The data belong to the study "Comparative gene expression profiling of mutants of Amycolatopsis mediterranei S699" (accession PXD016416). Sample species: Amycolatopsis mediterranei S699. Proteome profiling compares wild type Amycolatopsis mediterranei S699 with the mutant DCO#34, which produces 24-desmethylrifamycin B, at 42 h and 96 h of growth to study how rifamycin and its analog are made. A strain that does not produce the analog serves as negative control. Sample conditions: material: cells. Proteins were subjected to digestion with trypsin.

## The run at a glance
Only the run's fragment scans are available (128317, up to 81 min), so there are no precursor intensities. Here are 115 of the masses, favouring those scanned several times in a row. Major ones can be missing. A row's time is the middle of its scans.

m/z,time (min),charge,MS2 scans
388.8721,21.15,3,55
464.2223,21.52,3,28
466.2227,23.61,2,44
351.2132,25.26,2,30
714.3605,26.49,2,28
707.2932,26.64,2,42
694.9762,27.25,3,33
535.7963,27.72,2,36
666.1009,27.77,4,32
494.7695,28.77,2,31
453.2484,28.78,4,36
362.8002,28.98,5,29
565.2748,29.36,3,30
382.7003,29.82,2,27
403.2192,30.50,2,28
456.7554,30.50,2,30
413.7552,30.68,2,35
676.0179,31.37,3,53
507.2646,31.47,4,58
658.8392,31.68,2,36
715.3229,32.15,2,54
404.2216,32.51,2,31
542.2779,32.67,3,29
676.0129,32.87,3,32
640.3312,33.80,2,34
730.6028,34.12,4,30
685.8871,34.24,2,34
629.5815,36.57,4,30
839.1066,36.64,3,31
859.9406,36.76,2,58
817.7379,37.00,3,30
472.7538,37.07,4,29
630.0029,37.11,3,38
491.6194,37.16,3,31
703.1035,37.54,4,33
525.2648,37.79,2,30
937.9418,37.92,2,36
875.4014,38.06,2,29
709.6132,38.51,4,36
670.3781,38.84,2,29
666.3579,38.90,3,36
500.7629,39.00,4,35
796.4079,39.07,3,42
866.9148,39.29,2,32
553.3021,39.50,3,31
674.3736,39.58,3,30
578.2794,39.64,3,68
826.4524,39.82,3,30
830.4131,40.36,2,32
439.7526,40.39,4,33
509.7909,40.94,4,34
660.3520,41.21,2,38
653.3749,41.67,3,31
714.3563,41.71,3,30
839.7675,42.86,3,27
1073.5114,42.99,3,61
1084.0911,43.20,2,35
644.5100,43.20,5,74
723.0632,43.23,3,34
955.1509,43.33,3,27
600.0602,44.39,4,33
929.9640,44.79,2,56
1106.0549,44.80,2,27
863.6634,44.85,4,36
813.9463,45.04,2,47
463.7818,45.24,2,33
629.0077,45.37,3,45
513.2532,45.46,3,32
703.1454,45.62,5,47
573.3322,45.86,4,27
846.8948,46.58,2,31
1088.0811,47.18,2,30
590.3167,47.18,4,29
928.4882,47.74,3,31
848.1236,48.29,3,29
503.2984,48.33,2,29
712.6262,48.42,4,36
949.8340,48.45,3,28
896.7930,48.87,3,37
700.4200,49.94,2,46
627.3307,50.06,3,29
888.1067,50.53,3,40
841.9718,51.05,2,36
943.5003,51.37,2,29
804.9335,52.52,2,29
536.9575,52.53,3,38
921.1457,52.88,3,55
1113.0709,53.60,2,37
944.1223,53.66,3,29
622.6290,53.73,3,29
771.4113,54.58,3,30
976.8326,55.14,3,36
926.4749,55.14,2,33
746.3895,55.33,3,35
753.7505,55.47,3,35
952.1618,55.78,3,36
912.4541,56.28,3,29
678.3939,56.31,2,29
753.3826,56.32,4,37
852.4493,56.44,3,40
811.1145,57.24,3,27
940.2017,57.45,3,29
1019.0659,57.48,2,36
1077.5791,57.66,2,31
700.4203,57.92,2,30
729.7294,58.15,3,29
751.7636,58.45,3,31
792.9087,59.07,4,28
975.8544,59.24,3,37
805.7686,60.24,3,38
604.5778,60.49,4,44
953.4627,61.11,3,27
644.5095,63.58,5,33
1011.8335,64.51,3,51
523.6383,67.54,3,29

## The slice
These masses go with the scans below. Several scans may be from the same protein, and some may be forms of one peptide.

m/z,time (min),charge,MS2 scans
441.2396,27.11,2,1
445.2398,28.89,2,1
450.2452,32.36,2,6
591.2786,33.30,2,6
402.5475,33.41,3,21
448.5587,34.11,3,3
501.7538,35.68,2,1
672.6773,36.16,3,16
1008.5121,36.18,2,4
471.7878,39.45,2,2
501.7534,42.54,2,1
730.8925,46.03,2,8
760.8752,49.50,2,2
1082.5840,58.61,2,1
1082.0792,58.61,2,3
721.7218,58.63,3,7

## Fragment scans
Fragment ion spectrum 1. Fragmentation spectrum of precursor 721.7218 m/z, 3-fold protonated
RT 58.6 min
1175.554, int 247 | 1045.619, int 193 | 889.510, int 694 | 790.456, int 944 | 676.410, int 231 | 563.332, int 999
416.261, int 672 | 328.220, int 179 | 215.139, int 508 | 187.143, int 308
Match: TLLFGPSSDAEGVVNLFGALR (90%)
From: Inosine 5-monophosphate dehydrogenase (RAM_03950, A0A9R0NRF6)
Marked peaks: 187.143 a2; 215.139 b2; 328.220 b3; 416.261 y4; 563.332 y5; 676.410 y6; 790.456 y7; 889.510 y8; 1045.619 y10; 1175.554 b12

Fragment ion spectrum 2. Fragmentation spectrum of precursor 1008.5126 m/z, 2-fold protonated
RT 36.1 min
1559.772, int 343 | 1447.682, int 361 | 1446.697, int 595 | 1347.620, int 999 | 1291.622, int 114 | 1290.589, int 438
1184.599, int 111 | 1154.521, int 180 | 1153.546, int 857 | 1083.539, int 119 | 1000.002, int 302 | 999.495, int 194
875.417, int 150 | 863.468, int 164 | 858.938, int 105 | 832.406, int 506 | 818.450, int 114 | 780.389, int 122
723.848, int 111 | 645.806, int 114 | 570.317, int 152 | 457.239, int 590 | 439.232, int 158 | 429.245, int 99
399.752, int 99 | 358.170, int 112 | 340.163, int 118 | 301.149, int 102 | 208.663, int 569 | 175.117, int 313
Match: TGAAGVIVGHGYTPGVTSTDR (99%)
From: Inosine 5-monophosphate dehydrogenase (RAM_03950, A0A9R0NRF6)
Marked peaks: 175.117 y1; 301.149 b4; 340.163 b5-H2O; 358.170 b5; 429.245 a6; 439.232 b6-H2O; 457.239 b6; 570.317 b7; 645.806 y12^2; 723.848 y14^2; 780.389 y15^2; 832.406 y8; 863.468 b10; 999.495 prec-H2O^2; 1000.002 prec-NH3^2; 1083.539 b12; 1153.546 y11; 1184.599 b13; 1290.589 y12; 1347.620 y13; 1446.697 y14; 1559.772 y15

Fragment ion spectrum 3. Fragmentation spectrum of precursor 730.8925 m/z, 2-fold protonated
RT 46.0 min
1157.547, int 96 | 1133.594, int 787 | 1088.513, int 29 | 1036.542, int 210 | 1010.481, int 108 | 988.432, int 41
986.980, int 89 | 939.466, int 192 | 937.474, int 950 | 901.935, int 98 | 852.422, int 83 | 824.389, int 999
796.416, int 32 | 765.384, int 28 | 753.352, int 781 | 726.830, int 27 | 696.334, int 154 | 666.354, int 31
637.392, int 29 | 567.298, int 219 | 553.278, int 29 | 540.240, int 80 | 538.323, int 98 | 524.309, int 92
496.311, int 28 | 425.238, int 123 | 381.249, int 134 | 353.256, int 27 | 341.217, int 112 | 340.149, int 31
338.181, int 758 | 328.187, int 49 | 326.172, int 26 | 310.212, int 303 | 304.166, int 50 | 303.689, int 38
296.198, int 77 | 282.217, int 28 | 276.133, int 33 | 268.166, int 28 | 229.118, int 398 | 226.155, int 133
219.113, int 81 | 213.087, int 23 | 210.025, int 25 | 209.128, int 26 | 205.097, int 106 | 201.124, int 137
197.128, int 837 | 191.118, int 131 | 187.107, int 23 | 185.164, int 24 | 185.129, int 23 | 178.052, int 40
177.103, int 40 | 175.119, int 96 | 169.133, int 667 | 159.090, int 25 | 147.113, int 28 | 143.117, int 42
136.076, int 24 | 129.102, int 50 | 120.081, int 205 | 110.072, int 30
Match: LDVPVIAGGVSDYR (99%)
From: Inosine 5-monophosphate dehydrogenase (RAM_03950, A0A9R0NRF6)
Marked peaks: 136.076 imm Y; 169.133 int(VP-CO); 175.119 y1; 185.129 int(IA); 187.107 int(VS); 197.128 int(VP); 201.124 a2; 229.118 b2; 296.198 int(VPV); 310.212 int(PVI); 328.187 b3; 338.181 y2; 341.217 int(VIAG); 381.249 int(PVIA); 425.238 b4; 496.311 a5; 524.309 b5; 540.240 y4; 567.298 y11^2; 637.392 b6; 696.334 y6; 753.352 y7; 824.389 y8; 937.474 y9; 1036.542 y10; 1133.594 y11

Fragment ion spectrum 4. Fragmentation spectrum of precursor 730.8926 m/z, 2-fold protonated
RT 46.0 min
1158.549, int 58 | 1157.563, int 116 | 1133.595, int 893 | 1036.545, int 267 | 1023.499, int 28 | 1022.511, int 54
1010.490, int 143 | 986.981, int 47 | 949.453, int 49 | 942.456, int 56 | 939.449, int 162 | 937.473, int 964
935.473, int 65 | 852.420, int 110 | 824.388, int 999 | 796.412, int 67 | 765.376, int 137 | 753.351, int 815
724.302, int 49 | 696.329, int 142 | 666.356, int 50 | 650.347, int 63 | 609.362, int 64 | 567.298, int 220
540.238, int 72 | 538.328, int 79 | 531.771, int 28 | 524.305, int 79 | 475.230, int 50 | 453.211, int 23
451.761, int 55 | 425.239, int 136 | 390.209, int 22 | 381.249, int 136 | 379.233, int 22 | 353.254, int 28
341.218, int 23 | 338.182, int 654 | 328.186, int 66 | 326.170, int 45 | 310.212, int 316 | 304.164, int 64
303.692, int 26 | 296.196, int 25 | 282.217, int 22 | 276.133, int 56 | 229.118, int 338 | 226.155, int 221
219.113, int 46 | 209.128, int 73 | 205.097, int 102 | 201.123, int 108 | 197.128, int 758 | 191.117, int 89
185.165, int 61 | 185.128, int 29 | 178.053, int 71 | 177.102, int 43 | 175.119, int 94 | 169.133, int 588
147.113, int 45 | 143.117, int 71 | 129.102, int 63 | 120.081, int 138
Same precursor as scan 3 and at about the same time. Shared peaks include scan 3's y4, y6, y7, y8, y9, y10, y11 and y11^2.
Match: LDVPVIAGGVSDYR (99%)
From: Inosine 5-monophosphate dehydrogenase (RAM_03950, A0A9R0NRF6)
Marked peaks: 169.133 int(VP-CO); 175.119 y1; 185.128 int(IA); 197.128 int(VP); 201.123 a2; 229.118 b2; 296.196 int(VPV); 310.212 int(PVI); 328.186 b3; 338.182 y2; 341.218 int(VIAG); 381.249 int(PVIA); 425.239 b4; 453.211 y3; 524.305 b5; 540.238 y4; 567.298 y11^2; 696.329 y6; 753.351 y7; 824.388 y8; 937.473 y9; 1036.545 y10; 1133.595 y11

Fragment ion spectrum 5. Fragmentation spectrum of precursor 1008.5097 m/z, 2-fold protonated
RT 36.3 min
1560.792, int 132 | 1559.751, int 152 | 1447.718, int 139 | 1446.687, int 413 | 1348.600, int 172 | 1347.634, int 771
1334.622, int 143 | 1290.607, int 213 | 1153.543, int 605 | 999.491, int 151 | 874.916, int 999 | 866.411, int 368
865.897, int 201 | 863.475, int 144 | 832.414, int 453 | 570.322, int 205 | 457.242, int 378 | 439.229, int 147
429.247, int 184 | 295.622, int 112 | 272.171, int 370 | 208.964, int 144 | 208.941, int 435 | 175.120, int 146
The same precursor as scan 2 and at about the same time. The peaks in common include scan 2's b10, y1, y8, y11, y12, y13, y14 and y15.
Match: TGAAGVIVGHGYTPGVTSTDR (90%)
From: Inosine 5-monophosphate dehydrogenase (RAM_03950, A0A9R0NRF6)
Marked peaks: 175.120 y1; 429.247 a6; 439.229 b6-H2O; 457.242 b6; 570.322 b7; 832.414 y8; 863.475 b10; 999.491 prec-H2O^2; 1153.543 y11; 1290.607 y12; 1347.634 y13; 1446.687 y14; 1559.751 y15

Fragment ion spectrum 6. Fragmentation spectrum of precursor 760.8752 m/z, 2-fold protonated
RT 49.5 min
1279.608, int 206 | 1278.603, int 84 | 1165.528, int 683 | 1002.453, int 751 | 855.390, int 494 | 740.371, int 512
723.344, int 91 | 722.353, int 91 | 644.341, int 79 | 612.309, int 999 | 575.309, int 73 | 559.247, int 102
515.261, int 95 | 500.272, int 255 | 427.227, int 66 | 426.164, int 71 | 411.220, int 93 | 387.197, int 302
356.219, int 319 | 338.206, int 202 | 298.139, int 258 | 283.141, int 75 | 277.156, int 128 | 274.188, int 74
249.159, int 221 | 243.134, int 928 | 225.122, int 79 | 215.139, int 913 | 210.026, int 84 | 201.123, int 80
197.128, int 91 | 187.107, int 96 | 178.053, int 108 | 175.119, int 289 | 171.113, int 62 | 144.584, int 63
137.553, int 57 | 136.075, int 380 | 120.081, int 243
Match: EIIYFDQPGAPDR (99%)
From: Galactose-1-phosphate uridylyltransferase (RAM_42780, A0A9R0UDQ2)
Marked peaks: 120.081 imm F; 136.075 imm Y; 175.119 y1; 215.139 a2; 225.122 b2-H2O; 243.134 b2; 249.159 int(IY-CO); 277.156 int(IY); 283.141 int(QPG); 338.206 b3-H2O; 356.219 b3; 387.197 y3; 426.164 int(YFD); 515.261 y5; 612.309 y6; 722.353 y7-H2O; 723.344 y7-NH3; 740.371 y7; 855.390 y8; 1002.453 y9; 1165.528 y10; 1278.603 y11

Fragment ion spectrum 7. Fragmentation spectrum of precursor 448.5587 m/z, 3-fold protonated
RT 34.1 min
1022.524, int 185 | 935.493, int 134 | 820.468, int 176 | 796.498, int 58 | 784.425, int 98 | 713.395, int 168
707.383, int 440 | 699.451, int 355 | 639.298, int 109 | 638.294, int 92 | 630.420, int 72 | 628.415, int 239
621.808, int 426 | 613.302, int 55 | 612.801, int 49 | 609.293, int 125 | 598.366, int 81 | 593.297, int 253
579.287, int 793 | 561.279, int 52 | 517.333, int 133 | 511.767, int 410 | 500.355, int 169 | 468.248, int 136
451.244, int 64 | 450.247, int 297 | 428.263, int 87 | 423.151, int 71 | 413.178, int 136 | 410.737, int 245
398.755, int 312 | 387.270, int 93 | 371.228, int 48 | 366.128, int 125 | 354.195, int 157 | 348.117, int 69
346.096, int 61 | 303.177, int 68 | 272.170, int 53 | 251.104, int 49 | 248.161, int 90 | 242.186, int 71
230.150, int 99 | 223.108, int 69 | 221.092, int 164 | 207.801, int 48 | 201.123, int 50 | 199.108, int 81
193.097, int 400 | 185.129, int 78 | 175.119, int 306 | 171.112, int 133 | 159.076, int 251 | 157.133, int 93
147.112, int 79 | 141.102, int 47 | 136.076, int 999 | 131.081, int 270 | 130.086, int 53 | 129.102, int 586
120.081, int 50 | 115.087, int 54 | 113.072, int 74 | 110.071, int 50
Match: TGYSDLKEFQR (99%)
From: Inosine 5-monophosphate dehydrogenase (RAM_03950, A0A9R0NRF6)
Marked peaks: 120.081 imm F; 131.081 a2; 136.076 imm Y; 159.076 b2; 175.119 y1; 193.097 int(GY-CO); 221.092 int(GY); 223.108 int(YS-CO); 242.186 int(LK); 251.104 int(YS); 303.177 y2; 348.117 int(YSD-H2O); 354.195 y5^2; 366.128 int(YSD); 371.228 int(LKE); 410.737 y6^2; 423.151 int(GYSD); 450.247 y3; 468.248 y7^2; 511.767 y8^2; 561.279 y4-H2O; 579.287 y4; 593.297 y9^2; 612.801 y10-H2O^2; 613.302 y10-H2O^2 13C; 621.808 y10^2; 707.383 y5; 820.468 y6; 935.493 y7; 1022.524 y8
Further peaks fit a co-eluting peptide: TPAQIVLR/2 at m/z 449.28, with 199.108 b2; 387.270 y3; 500.355 y4; 628.415 y5; 699.451 y6; 796.498 y7

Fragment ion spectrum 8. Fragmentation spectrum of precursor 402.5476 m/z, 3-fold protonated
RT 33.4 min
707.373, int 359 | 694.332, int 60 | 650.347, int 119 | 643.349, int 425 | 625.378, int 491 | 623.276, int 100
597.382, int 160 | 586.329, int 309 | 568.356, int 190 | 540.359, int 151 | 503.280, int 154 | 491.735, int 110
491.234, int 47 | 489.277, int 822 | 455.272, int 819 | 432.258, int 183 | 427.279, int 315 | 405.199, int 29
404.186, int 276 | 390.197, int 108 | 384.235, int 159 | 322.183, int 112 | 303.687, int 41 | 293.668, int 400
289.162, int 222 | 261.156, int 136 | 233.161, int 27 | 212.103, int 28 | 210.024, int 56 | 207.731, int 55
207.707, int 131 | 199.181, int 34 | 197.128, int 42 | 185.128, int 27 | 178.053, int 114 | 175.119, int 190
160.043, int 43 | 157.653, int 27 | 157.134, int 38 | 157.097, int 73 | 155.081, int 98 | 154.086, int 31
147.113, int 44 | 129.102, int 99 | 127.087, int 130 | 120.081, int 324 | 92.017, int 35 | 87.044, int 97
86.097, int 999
Match: unidentified

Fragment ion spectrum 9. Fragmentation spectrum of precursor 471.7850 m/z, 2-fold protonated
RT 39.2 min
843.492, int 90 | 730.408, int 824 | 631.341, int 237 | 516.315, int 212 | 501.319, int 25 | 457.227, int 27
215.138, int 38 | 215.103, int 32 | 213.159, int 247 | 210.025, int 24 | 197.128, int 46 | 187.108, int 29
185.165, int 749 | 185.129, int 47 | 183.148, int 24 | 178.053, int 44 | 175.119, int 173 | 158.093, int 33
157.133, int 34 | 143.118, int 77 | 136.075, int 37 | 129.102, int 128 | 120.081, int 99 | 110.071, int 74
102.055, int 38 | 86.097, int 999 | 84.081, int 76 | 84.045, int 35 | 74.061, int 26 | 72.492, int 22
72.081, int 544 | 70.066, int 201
Match: VIVDELVR (99%)
From: 2-succinyl-5-enolpyruvyl-6-hydroxy-3-cyclohexene-1-carboxylate synthase (menD, A0A9R0U5Z6)
Marked peaks: 72.081 imm V; 84.045 imm E-H2O; 86.097 imm L/I; 102.055 imm E; 158.093 y1-NH3; 175.119 y1; 185.165 a2; 187.108 int(VD-CO); 213.159 b2; 215.103 int(VD); 457.227 int(IVDE); 516.315 y4; 631.341 y5; 730.408 y6; 843.492 y7

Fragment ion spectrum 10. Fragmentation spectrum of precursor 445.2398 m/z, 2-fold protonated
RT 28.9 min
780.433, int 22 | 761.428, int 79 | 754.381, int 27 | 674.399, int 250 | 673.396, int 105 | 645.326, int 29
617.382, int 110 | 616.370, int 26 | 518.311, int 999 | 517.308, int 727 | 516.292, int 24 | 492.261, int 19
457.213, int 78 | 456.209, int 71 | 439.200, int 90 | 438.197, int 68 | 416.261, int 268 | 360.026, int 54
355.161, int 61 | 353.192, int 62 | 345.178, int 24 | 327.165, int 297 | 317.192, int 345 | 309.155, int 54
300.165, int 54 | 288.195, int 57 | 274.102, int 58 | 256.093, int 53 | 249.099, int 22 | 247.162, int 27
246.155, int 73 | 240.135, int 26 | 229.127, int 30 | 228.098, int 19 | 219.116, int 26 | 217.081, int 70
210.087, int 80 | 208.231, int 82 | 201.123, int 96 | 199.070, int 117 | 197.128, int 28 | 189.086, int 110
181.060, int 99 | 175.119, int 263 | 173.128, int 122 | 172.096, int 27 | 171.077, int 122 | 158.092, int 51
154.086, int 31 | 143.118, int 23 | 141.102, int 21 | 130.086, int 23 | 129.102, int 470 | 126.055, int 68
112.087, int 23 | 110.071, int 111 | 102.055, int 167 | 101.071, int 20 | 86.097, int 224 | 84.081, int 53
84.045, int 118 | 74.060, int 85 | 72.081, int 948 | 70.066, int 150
Match: ESGVTVAAR (99%)
From: Inosine 5-monophosphate dehydrogenase (RAM_03950, A0A9R0NRF6)
Marked peaks: 72.081 imm V; 74.060 imm T; 84.045 imm E-H2O; 102.055 a1; 112.087 imm R-NH3; 158.092 y1-NH3; 173.128 int(VT-CO); 175.119 y1; 189.086 a2; 199.070 b2-H2O; 201.123 int(VT); 217.081 b2; 229.127 y2-NH3; 246.155 y2; 256.093 b3-H2O; 274.102 b3; 300.165 y3-NH3; 317.192 y3; 345.178 int(SGVT); 355.161 b4-H2O; 416.261 y4; 456.209 b5-H2O; 517.308 y5; 616.370 y6; 673.396 y7

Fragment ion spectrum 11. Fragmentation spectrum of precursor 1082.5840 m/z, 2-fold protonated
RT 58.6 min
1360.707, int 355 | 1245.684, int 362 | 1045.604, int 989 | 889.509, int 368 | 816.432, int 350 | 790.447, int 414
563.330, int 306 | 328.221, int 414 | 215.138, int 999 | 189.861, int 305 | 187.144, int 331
Match: TLLFGPSSDAEGVVNLFGALR as its M+1 isotope (90%)
From: Inosine 5-monophosphate dehydrogenase (RAM_03950, A0A9R0NRF6)
Marked peaks: 187.144 a2; 215.138 b2; 328.221 b3; 563.330 y5; 790.447 y7; 816.432 y16^2; 889.509 y8; 1045.604 y10; 1245.684 y12; 1360.707 y13

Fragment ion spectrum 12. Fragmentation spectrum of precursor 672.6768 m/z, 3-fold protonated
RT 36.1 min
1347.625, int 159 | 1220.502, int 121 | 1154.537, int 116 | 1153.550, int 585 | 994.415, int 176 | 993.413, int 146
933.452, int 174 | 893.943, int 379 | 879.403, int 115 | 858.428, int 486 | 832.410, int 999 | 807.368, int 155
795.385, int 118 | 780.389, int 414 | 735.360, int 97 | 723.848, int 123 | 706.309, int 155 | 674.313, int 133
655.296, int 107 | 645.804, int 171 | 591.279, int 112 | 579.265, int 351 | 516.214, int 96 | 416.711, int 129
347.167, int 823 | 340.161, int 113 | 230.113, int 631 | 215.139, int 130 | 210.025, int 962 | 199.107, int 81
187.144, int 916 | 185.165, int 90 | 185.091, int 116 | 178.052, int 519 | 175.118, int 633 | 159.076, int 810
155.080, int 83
The same neutral mass as scan 2, in a different charge state and at about the same time. The peaks in common include that scan's y1, y8, y11, y12^2, y13, y14^2 and y15^2.
Match: TGAAGVIVGHGYTPGVTSTDR (99%)
From: Inosine 5-monophosphate dehydrogenase (RAM_03950, A0A9R0NRF6)
Marked peaks: 155.080 int(PG); 159.076 b2; 175.118 y1; 199.107 int(TP); 230.113 b3; 340.161 b5-H2O; 416.711 y8^2; 579.265 y5; 645.804 y12^2; 674.313 y13^2; 723.848 y14^2; 735.360 y7; 780.389 y15^2; 832.410 y8; 858.428 y17^2; 893.943 y18^2; 933.452 y9; 1153.550 y11; 1347.625 y13

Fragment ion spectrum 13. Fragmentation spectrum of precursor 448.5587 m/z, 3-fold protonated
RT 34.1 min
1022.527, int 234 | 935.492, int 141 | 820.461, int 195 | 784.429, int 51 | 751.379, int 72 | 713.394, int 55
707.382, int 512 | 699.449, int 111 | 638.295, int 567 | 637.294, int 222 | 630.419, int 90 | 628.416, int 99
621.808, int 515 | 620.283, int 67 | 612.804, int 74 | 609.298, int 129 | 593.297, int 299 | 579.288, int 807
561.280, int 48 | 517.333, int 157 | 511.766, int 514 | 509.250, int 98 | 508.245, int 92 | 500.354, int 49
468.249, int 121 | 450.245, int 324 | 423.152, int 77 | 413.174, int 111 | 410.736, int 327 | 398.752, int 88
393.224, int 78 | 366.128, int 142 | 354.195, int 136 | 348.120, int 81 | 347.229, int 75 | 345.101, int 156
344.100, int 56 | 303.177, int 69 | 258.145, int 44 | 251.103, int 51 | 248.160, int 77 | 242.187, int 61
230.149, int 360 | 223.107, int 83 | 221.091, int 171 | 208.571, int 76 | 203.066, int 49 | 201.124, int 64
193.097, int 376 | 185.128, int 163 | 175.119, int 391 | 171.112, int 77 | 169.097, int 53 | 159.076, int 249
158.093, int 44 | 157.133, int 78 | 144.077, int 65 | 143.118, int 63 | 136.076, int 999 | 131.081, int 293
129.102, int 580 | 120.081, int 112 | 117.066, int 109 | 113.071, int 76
The same precursor as scan 7 and at about the same time. Shared peaks include scan 7's y6, y6^2, y7, y7^2, y8, y8^2, y9^2 and y10^2.
Match: TGYSDLKEFQR (99%)
From: Inosine 5-monophosphate dehydrogenase (RAM_03950, A0A9R0NRF6)
Marked peaks: 120.081 imm F; 131.081 a2; 136.076 imm Y; 158.093 y1-NH3; 159.076 b2; 175.119 y1; 193.097 int(GY-CO); 203.066 int(SD); 221.091 int(GY); 223.107 int(YS-CO); 230.149 int(KE-CO); 242.187 int(LK); 251.103 int(YS); 258.145 int(KE); 303.177 y2; 348.120 int(YSD-H2O); 354.195 y5^2; 366.128 int(YSD); 410.736 y6^2; 423.152 int(GYSD); 450.245 y3; 468.249 y7^2; 511.766 y8^2; 561.280 y4-H2O; 579.288 y4; 593.297 y9^2; 612.804 y10-H2O^2; 621.808 y10^2; 707.382 y5; 820.461 y6; 935.492 y7; 1022.527 y8

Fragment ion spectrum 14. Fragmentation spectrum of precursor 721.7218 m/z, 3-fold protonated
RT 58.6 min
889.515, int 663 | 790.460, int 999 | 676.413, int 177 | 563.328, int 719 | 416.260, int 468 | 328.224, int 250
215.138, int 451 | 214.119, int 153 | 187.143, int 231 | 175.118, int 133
The same precursor as scan 1 and at about the same time. Shared peaks include scan 1's b2, b3, y4, y5, y6, y7 and y8.
Match: TLLFGPSSDAEGVVNLFGALR (90%)
From: Inosine 5-monophosphate dehydrogenase (RAM_03950, A0A9R0NRF6)
Marked peaks: 175.118 y1; 187.143 a2; 214.119 int(VN); 215.138 b2; 328.224 b3; 416.260 y4; 563.328 y5; 676.413 y6; 790.460 y7; 889.515 y8

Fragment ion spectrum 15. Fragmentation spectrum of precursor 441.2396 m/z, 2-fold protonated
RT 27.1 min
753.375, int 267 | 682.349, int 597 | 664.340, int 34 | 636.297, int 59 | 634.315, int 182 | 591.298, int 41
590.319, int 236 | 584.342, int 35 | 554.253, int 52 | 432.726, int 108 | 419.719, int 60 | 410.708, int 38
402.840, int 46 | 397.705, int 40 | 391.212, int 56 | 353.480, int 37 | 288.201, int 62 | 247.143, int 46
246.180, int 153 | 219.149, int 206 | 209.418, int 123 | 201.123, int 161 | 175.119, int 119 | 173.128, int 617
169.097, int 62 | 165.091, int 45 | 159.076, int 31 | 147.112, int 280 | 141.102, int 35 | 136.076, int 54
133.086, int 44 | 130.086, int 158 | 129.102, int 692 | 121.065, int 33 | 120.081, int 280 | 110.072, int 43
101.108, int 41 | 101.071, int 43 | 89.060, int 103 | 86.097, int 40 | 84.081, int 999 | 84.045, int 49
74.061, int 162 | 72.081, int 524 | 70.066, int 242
Match: no confident match

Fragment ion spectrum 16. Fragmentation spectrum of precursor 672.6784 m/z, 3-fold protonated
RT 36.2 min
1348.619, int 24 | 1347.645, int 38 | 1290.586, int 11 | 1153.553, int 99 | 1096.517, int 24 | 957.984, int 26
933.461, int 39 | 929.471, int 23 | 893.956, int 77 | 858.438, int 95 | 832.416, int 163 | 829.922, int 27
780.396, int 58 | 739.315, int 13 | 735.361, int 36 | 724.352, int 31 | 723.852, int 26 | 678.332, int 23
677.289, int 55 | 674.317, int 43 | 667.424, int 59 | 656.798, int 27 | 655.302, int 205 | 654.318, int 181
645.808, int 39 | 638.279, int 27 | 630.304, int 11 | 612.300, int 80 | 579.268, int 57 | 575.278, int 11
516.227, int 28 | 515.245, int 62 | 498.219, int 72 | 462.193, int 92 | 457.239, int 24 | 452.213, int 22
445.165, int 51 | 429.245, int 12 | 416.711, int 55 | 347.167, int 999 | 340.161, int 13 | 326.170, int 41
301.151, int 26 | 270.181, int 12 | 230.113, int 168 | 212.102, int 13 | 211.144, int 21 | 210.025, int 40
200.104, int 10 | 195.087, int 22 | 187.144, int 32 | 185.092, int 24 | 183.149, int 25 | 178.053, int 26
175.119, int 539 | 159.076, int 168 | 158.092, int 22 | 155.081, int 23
The same neutral mass as scan 2, in a different charge state and at about the same time. The peaks in common include scan 2's b4, b6, y1, y8, y11, y12^2, y14^2 and y15^2.
Match: TGAAGVIVGHGYTPGVTSTDR (99%)
From: Inosine 5-monophosphate dehydrogenase (RAM_03950, A0A9R0NRF6)
Marked peaks: 155.081 int(PG); 158.092 y1-NH3; 159.076 b2; 175.119 y1; 195.087 int(GH); 200.104 int(GAA); 212.102 b3-H2O; 230.113 b3; 270.181 int(GVI); 301.151 b4; 340.161 b5-H2O; 416.711 y8^2; 429.245 a6; 457.239 b6; 579.268 y5; 645.808 y12^2; 674.317 y13^2; 678.332 y6; 723.852 y14^2; 724.352 y14^2 13C; 735.361 y7; 780.396 y15^2; 829.922 y16^2; 832.416 y8; 858.438 y17^2; 893.956 y18^2; 929.471 y19^2; 933.461 y9; 957.984 y20^2; 1096.517 y10; 1153.553 y11

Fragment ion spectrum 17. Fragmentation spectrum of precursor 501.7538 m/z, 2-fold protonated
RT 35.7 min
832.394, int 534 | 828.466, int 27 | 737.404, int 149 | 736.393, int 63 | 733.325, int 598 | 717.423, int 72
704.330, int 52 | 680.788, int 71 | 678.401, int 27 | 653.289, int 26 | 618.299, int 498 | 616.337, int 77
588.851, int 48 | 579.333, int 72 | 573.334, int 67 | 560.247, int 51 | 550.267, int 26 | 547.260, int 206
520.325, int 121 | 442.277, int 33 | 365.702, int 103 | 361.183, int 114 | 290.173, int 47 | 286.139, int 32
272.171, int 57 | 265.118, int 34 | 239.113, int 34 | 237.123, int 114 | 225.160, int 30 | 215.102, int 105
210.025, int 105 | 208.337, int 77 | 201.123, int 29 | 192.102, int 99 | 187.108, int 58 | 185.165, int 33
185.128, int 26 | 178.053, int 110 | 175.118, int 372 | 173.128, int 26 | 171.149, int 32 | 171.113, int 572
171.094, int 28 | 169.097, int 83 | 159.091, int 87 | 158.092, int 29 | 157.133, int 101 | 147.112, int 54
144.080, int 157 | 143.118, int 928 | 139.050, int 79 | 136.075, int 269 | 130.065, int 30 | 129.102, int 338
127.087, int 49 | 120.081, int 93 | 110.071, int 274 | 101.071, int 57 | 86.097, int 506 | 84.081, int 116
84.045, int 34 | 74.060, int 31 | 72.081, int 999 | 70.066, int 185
Match: AVVDAWADR (99%)
From: Galactose-1-phosphate uridylyltransferase (RAM_42780, A0A9R0UDQ2)
Marked peaks: 72.081 imm V; 143.118 a2; 158.092 y1-NH3; 159.091 imm W; 171.113 b2; 175.118 y1; 187.108 int(VD-CO); 215.102 int(VD); 286.139 int(VDA); 361.183 y3; 547.260 y4; 618.299 y5; 733.325 y6; 832.394 y7

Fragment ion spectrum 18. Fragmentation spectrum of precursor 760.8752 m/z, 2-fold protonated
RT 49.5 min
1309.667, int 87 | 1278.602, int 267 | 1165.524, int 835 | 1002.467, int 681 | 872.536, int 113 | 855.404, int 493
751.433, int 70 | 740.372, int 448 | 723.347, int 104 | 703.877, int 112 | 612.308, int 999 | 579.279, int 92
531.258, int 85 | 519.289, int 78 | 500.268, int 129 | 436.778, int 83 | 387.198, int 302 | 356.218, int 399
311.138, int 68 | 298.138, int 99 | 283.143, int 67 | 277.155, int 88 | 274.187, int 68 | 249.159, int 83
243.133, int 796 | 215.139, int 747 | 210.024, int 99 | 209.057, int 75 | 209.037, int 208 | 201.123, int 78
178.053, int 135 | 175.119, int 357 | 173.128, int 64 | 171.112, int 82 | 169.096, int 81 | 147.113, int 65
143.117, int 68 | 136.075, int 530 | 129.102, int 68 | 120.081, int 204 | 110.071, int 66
Same precursor as scan 6 and at about the same time. The peaks in common include scan 6's y1, y3, y6, y7, y8, y9, y10 and y11.
Match: EIIYFDQPGAPDR (99%)
From: Galactose-1-phosphate uridylyltransferase (RAM_42780, A0A9R0UDQ2)
Marked peaks: 120.081 imm F; 136.075 imm Y; 169.096 int(AP); 175.119 y1; 215.139 a2; 243.133 b2; 249.159 int(IY-CO); 277.155 int(IY); 283.143 int(YF-CO); 311.138 int(YF); 356.218 b3; 387.198 y3; 519.289 b4; 612.308 y6; 723.347 y7-NH3; 740.372 y7; 855.404 y8; 1002.467 y9; 1165.524 y10; 1278.602 y11

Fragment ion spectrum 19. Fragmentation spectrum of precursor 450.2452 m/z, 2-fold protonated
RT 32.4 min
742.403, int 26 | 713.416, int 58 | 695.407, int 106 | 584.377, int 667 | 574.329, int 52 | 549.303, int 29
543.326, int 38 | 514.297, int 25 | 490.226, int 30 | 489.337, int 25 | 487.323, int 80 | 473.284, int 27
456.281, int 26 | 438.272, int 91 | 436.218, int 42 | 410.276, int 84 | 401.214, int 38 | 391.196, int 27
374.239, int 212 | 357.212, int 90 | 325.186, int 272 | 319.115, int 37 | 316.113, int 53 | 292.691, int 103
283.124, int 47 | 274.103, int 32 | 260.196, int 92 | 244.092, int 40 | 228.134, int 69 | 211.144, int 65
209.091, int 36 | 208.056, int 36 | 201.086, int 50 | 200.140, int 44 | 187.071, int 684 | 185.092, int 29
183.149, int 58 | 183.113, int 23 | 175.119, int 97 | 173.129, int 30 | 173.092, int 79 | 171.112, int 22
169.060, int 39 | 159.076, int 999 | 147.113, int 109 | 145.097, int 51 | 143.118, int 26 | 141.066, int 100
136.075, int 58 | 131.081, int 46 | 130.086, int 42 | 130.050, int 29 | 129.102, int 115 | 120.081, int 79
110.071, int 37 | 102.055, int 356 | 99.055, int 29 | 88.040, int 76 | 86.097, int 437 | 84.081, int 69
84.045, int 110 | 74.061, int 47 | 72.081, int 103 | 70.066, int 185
Match: DAEPLNLK (99%)
From: Inosine 5-monophosphate dehydrogenase (RAM_03950, A0A9R0NRF6)
Marked peaks: 70.066 imm P; 84.045 imm E-H2O; 84.081 imm K-NH3; 86.097 imm L/I; 88.040 a1; 102.055 imm E; 129.102 y1-H2O; 130.086 y1-NH3; 147.113 y1; 159.076 a2; 169.060 b2-H2O; 173.092 int(AE-CO); 183.149 int(PL-CO); 187.071 b2; 200.140 int(LN-CO); 201.086 int(AE); 211.144 int(PL); 228.134 int(LN); 260.196 y2; 292.691 y5^2; 316.113 b3; 325.186 int(PLN); 357.212 y6^2; 374.239 y3; 438.272 int(PLNL); 487.323 y4; 584.377 y5; 695.407 y6-H2O; 713.416 y6

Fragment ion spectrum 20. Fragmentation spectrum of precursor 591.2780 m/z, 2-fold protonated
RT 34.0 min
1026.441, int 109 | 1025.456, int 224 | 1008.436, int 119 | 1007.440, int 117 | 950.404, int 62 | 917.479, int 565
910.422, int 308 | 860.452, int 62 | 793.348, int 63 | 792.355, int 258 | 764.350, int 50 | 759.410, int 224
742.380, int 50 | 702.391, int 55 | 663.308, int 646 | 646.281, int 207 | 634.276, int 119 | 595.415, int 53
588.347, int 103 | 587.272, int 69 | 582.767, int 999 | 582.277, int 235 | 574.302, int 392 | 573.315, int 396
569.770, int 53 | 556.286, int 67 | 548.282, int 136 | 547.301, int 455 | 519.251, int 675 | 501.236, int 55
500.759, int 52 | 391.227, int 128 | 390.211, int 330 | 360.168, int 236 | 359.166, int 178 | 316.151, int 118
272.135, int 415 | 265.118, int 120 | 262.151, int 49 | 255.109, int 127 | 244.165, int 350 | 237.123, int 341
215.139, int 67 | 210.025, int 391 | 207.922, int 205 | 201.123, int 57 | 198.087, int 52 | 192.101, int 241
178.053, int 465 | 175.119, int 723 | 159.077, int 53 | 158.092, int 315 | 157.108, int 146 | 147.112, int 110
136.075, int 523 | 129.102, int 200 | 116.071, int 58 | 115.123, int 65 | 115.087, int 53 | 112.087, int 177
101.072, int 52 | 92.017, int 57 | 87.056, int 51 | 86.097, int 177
Match: RDYLDETGGR (90%)
From: Inosine 5-monophosphate dehydrogenase (RAM_03950, A0A9R0NRF6)
Marked peaks: 86.097 imm L/I; 112.087 imm R-NH3; 136.075 imm Y; 157.108 y1-H2O; 158.092 y1-NH3; 159.077 int(TG); 175.119 y1; 255.109 b2-NH3; 272.135 b2; 390.211 y4; 501.236 y5-H2O; 519.251 y5; 548.282 b4; 582.277 prec-H2O^2; 582.767 prec-NH3^2; 634.276 y6; 646.281 b5-NH3; 663.308 b5; 792.355 b6; 910.422 y8; 1007.440 b9; 1008.436 y9-NH3; 1025.456 y9

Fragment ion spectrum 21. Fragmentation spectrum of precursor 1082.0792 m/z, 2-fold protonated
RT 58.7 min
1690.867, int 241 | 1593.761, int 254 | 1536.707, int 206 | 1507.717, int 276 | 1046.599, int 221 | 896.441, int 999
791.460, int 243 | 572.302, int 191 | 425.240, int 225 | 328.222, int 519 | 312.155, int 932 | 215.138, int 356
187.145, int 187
Match: TLLFGPSSDAEGVVNLFGALR (60%)
From: Inosine 5-monophosphate dehydrogenase (RAM_03950, A0A9R0NRF6), if the peptide is right
Marked peaks: 187.145 a2; 215.138 b2; 328.222 b3

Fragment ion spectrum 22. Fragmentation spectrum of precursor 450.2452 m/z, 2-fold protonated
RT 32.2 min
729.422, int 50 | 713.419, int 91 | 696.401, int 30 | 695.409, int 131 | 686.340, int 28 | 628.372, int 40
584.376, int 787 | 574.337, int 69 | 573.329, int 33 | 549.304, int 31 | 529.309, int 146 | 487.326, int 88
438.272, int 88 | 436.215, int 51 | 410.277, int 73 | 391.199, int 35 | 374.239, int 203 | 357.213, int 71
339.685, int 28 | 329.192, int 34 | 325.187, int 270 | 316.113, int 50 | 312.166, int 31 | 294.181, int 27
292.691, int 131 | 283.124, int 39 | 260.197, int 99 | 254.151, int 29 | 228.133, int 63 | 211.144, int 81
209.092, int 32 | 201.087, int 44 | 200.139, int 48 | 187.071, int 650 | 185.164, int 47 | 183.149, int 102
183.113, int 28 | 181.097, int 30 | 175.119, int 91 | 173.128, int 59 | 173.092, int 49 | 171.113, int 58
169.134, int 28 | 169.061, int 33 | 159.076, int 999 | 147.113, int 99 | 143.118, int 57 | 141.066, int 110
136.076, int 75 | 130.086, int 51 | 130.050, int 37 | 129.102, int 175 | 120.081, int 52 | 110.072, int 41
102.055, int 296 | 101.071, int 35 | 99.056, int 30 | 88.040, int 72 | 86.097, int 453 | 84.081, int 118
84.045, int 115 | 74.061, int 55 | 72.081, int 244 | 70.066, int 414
The same precursor as scan 19 and at about the same time. Shared peaks include scan 19's y1, y2, y3, y4, y5, y5^2, y6 and y6^2.
Match: DAEPLNLK (99%)
From: Inosine 5-monophosphate dehydrogenase (RAM_03950, A0A9R0NRF6)
Marked peaks: 70.066 imm P; 84.045 imm E-H2O; 84.081 imm K-NH3; 86.097 imm L/I; 88.040 a1; 102.055 imm E; 129.102 y1-H2O; 130.086 y1-NH3; 147.113 y1; 159.076 a2; 169.061 b2-H2O; 173.092 int(AE-CO); 183.149 int(PL-CO); 187.071 b2; 200.139 int(LN-CO); 201.087 int(AE); 211.144 int(PL); 228.133 int(LN); 260.197 y2; 292.691 y5^2; 316.113 b3; 325.187 int(PLN); 357.213 y6^2; 374.239 y3; 438.272 int(PLNL); 487.326 y4; 584.376 y5; 695.409 y6-H2O; 713.419 y6

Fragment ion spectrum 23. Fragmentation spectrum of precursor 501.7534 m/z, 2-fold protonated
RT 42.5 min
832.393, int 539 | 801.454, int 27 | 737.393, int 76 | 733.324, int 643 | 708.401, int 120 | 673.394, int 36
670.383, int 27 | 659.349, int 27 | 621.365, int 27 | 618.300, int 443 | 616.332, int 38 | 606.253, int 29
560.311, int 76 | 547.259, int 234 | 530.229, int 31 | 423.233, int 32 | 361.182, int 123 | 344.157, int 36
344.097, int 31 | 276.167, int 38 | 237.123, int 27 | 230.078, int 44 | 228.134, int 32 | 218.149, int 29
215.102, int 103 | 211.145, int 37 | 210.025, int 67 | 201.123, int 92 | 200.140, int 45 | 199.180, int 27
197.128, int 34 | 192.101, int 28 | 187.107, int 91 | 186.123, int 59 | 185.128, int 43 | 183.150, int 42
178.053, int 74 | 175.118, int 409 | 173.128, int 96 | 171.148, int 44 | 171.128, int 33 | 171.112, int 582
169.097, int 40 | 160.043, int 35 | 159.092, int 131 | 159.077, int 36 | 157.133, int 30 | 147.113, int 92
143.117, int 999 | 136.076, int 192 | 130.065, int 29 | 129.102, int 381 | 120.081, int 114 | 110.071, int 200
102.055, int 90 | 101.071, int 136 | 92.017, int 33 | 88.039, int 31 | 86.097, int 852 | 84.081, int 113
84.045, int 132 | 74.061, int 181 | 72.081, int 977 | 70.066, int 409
Same precursor as scan 17, but 7 min later. The peaks in common include that scan's b2, y1, y3, y4, y5, y6 and y7.
Match: AVVDAWADR (99%)
From: Galactose-1-phosphate uridylyltransferase (RAM_42780, A0A9R0UDQ2)
Marked peaks: 72.081 imm V; 88.039 imm D; 143.117 a2; 159.092 imm W; 171.112 b2; 175.118 y1; 187.107 int(VD-CO); 215.102 int(VD); 344.157 y3-NH3; 361.182 y3; 547.259 y4; 618.300 y5; 733.324 y6; 832.393 y7

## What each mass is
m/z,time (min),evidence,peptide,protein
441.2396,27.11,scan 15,unknown,-
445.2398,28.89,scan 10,ESGVTVAAR,Inosine 5-monophosphate dehydrogenase (A0A9R0NRF6)
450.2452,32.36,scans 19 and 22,DAEPLNLK,Inosine 5-monophosphate dehydrogenase (A0A9R0NRF6)
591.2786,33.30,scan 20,RDYLDETGGR,Inosine 5-monophosphate dehydrogenase (A0A9R0NRF6)
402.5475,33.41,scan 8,unknown,-
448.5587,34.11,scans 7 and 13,TGYSDLKEFQR,Inosine 5-monophosphate dehydrogenase (A0A9R0NRF6)
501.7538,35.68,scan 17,AVVDAWADR,Galactose-1-phosphate uridylyltransferase (A0A9R0UDQ2)
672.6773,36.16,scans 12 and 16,TGAAGVIVGHGYTPGVTSTDR,Inosine 5-monophosphate dehydrogenase (A0A9R0NRF6)
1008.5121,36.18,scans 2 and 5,TGAAGVIVGHGYTPGVTSTDR,Inosine 5-monophosphate dehydrogenase (A0A9R0NRF6)
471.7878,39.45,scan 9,VIVDELVR,menD
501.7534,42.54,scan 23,AVVDAWADR,Galactose-1-phosphate uridylyltransferase (A0A9R0UDQ2)
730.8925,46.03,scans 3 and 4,LDVPVIAGGVSDYR,Inosine 5-monophosphate dehydrogenase (A0A9R0NRF6)
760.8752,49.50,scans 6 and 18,EIIYFDQPGAPDR,Galactose-1-phosphate uridylyltransferase (A0A9R0UDQ2)
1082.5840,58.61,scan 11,TLLFGPSSDAEGVVNLFGALR as its M+1 isotope,Inosine 5-monophosphate dehydrogenase (A0A9R0NRF6)
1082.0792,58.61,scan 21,TLLFGPSSDAEGVVNLFGALR (uncertain),"Inosine 5-monophosphate dehydrogenase (A0A9R0NRF6), if the peptide is right"
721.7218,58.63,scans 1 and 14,TLLFGPSSDAEGVVNLFGALR,Inosine 5-monophosphate dehydrogenase (A0A9R0NRF6)

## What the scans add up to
- Scans 1, 2, 3, 4, 5, 7, 10, 11, 12, 13, 14, 16, 19, 20 and 22: 7 peptides of Inosine 5-monophosphate dehydrogenase (RAM_03950, A0A9R0NRF6). These scans cover residues 135-143, 179-186, 192-205, 213-233, 253-262, 334-354 and 360-370 of its 377 residues. Scan 21 may belong here too.
- Scans 6, 17, 18 and 23: 2 peptides of Galactose-1-phosphate uridylyltransferase (RAM_42780, A0A9R0UDQ2). These scans cover residues 13-25 and 149-157 of its 360 residues.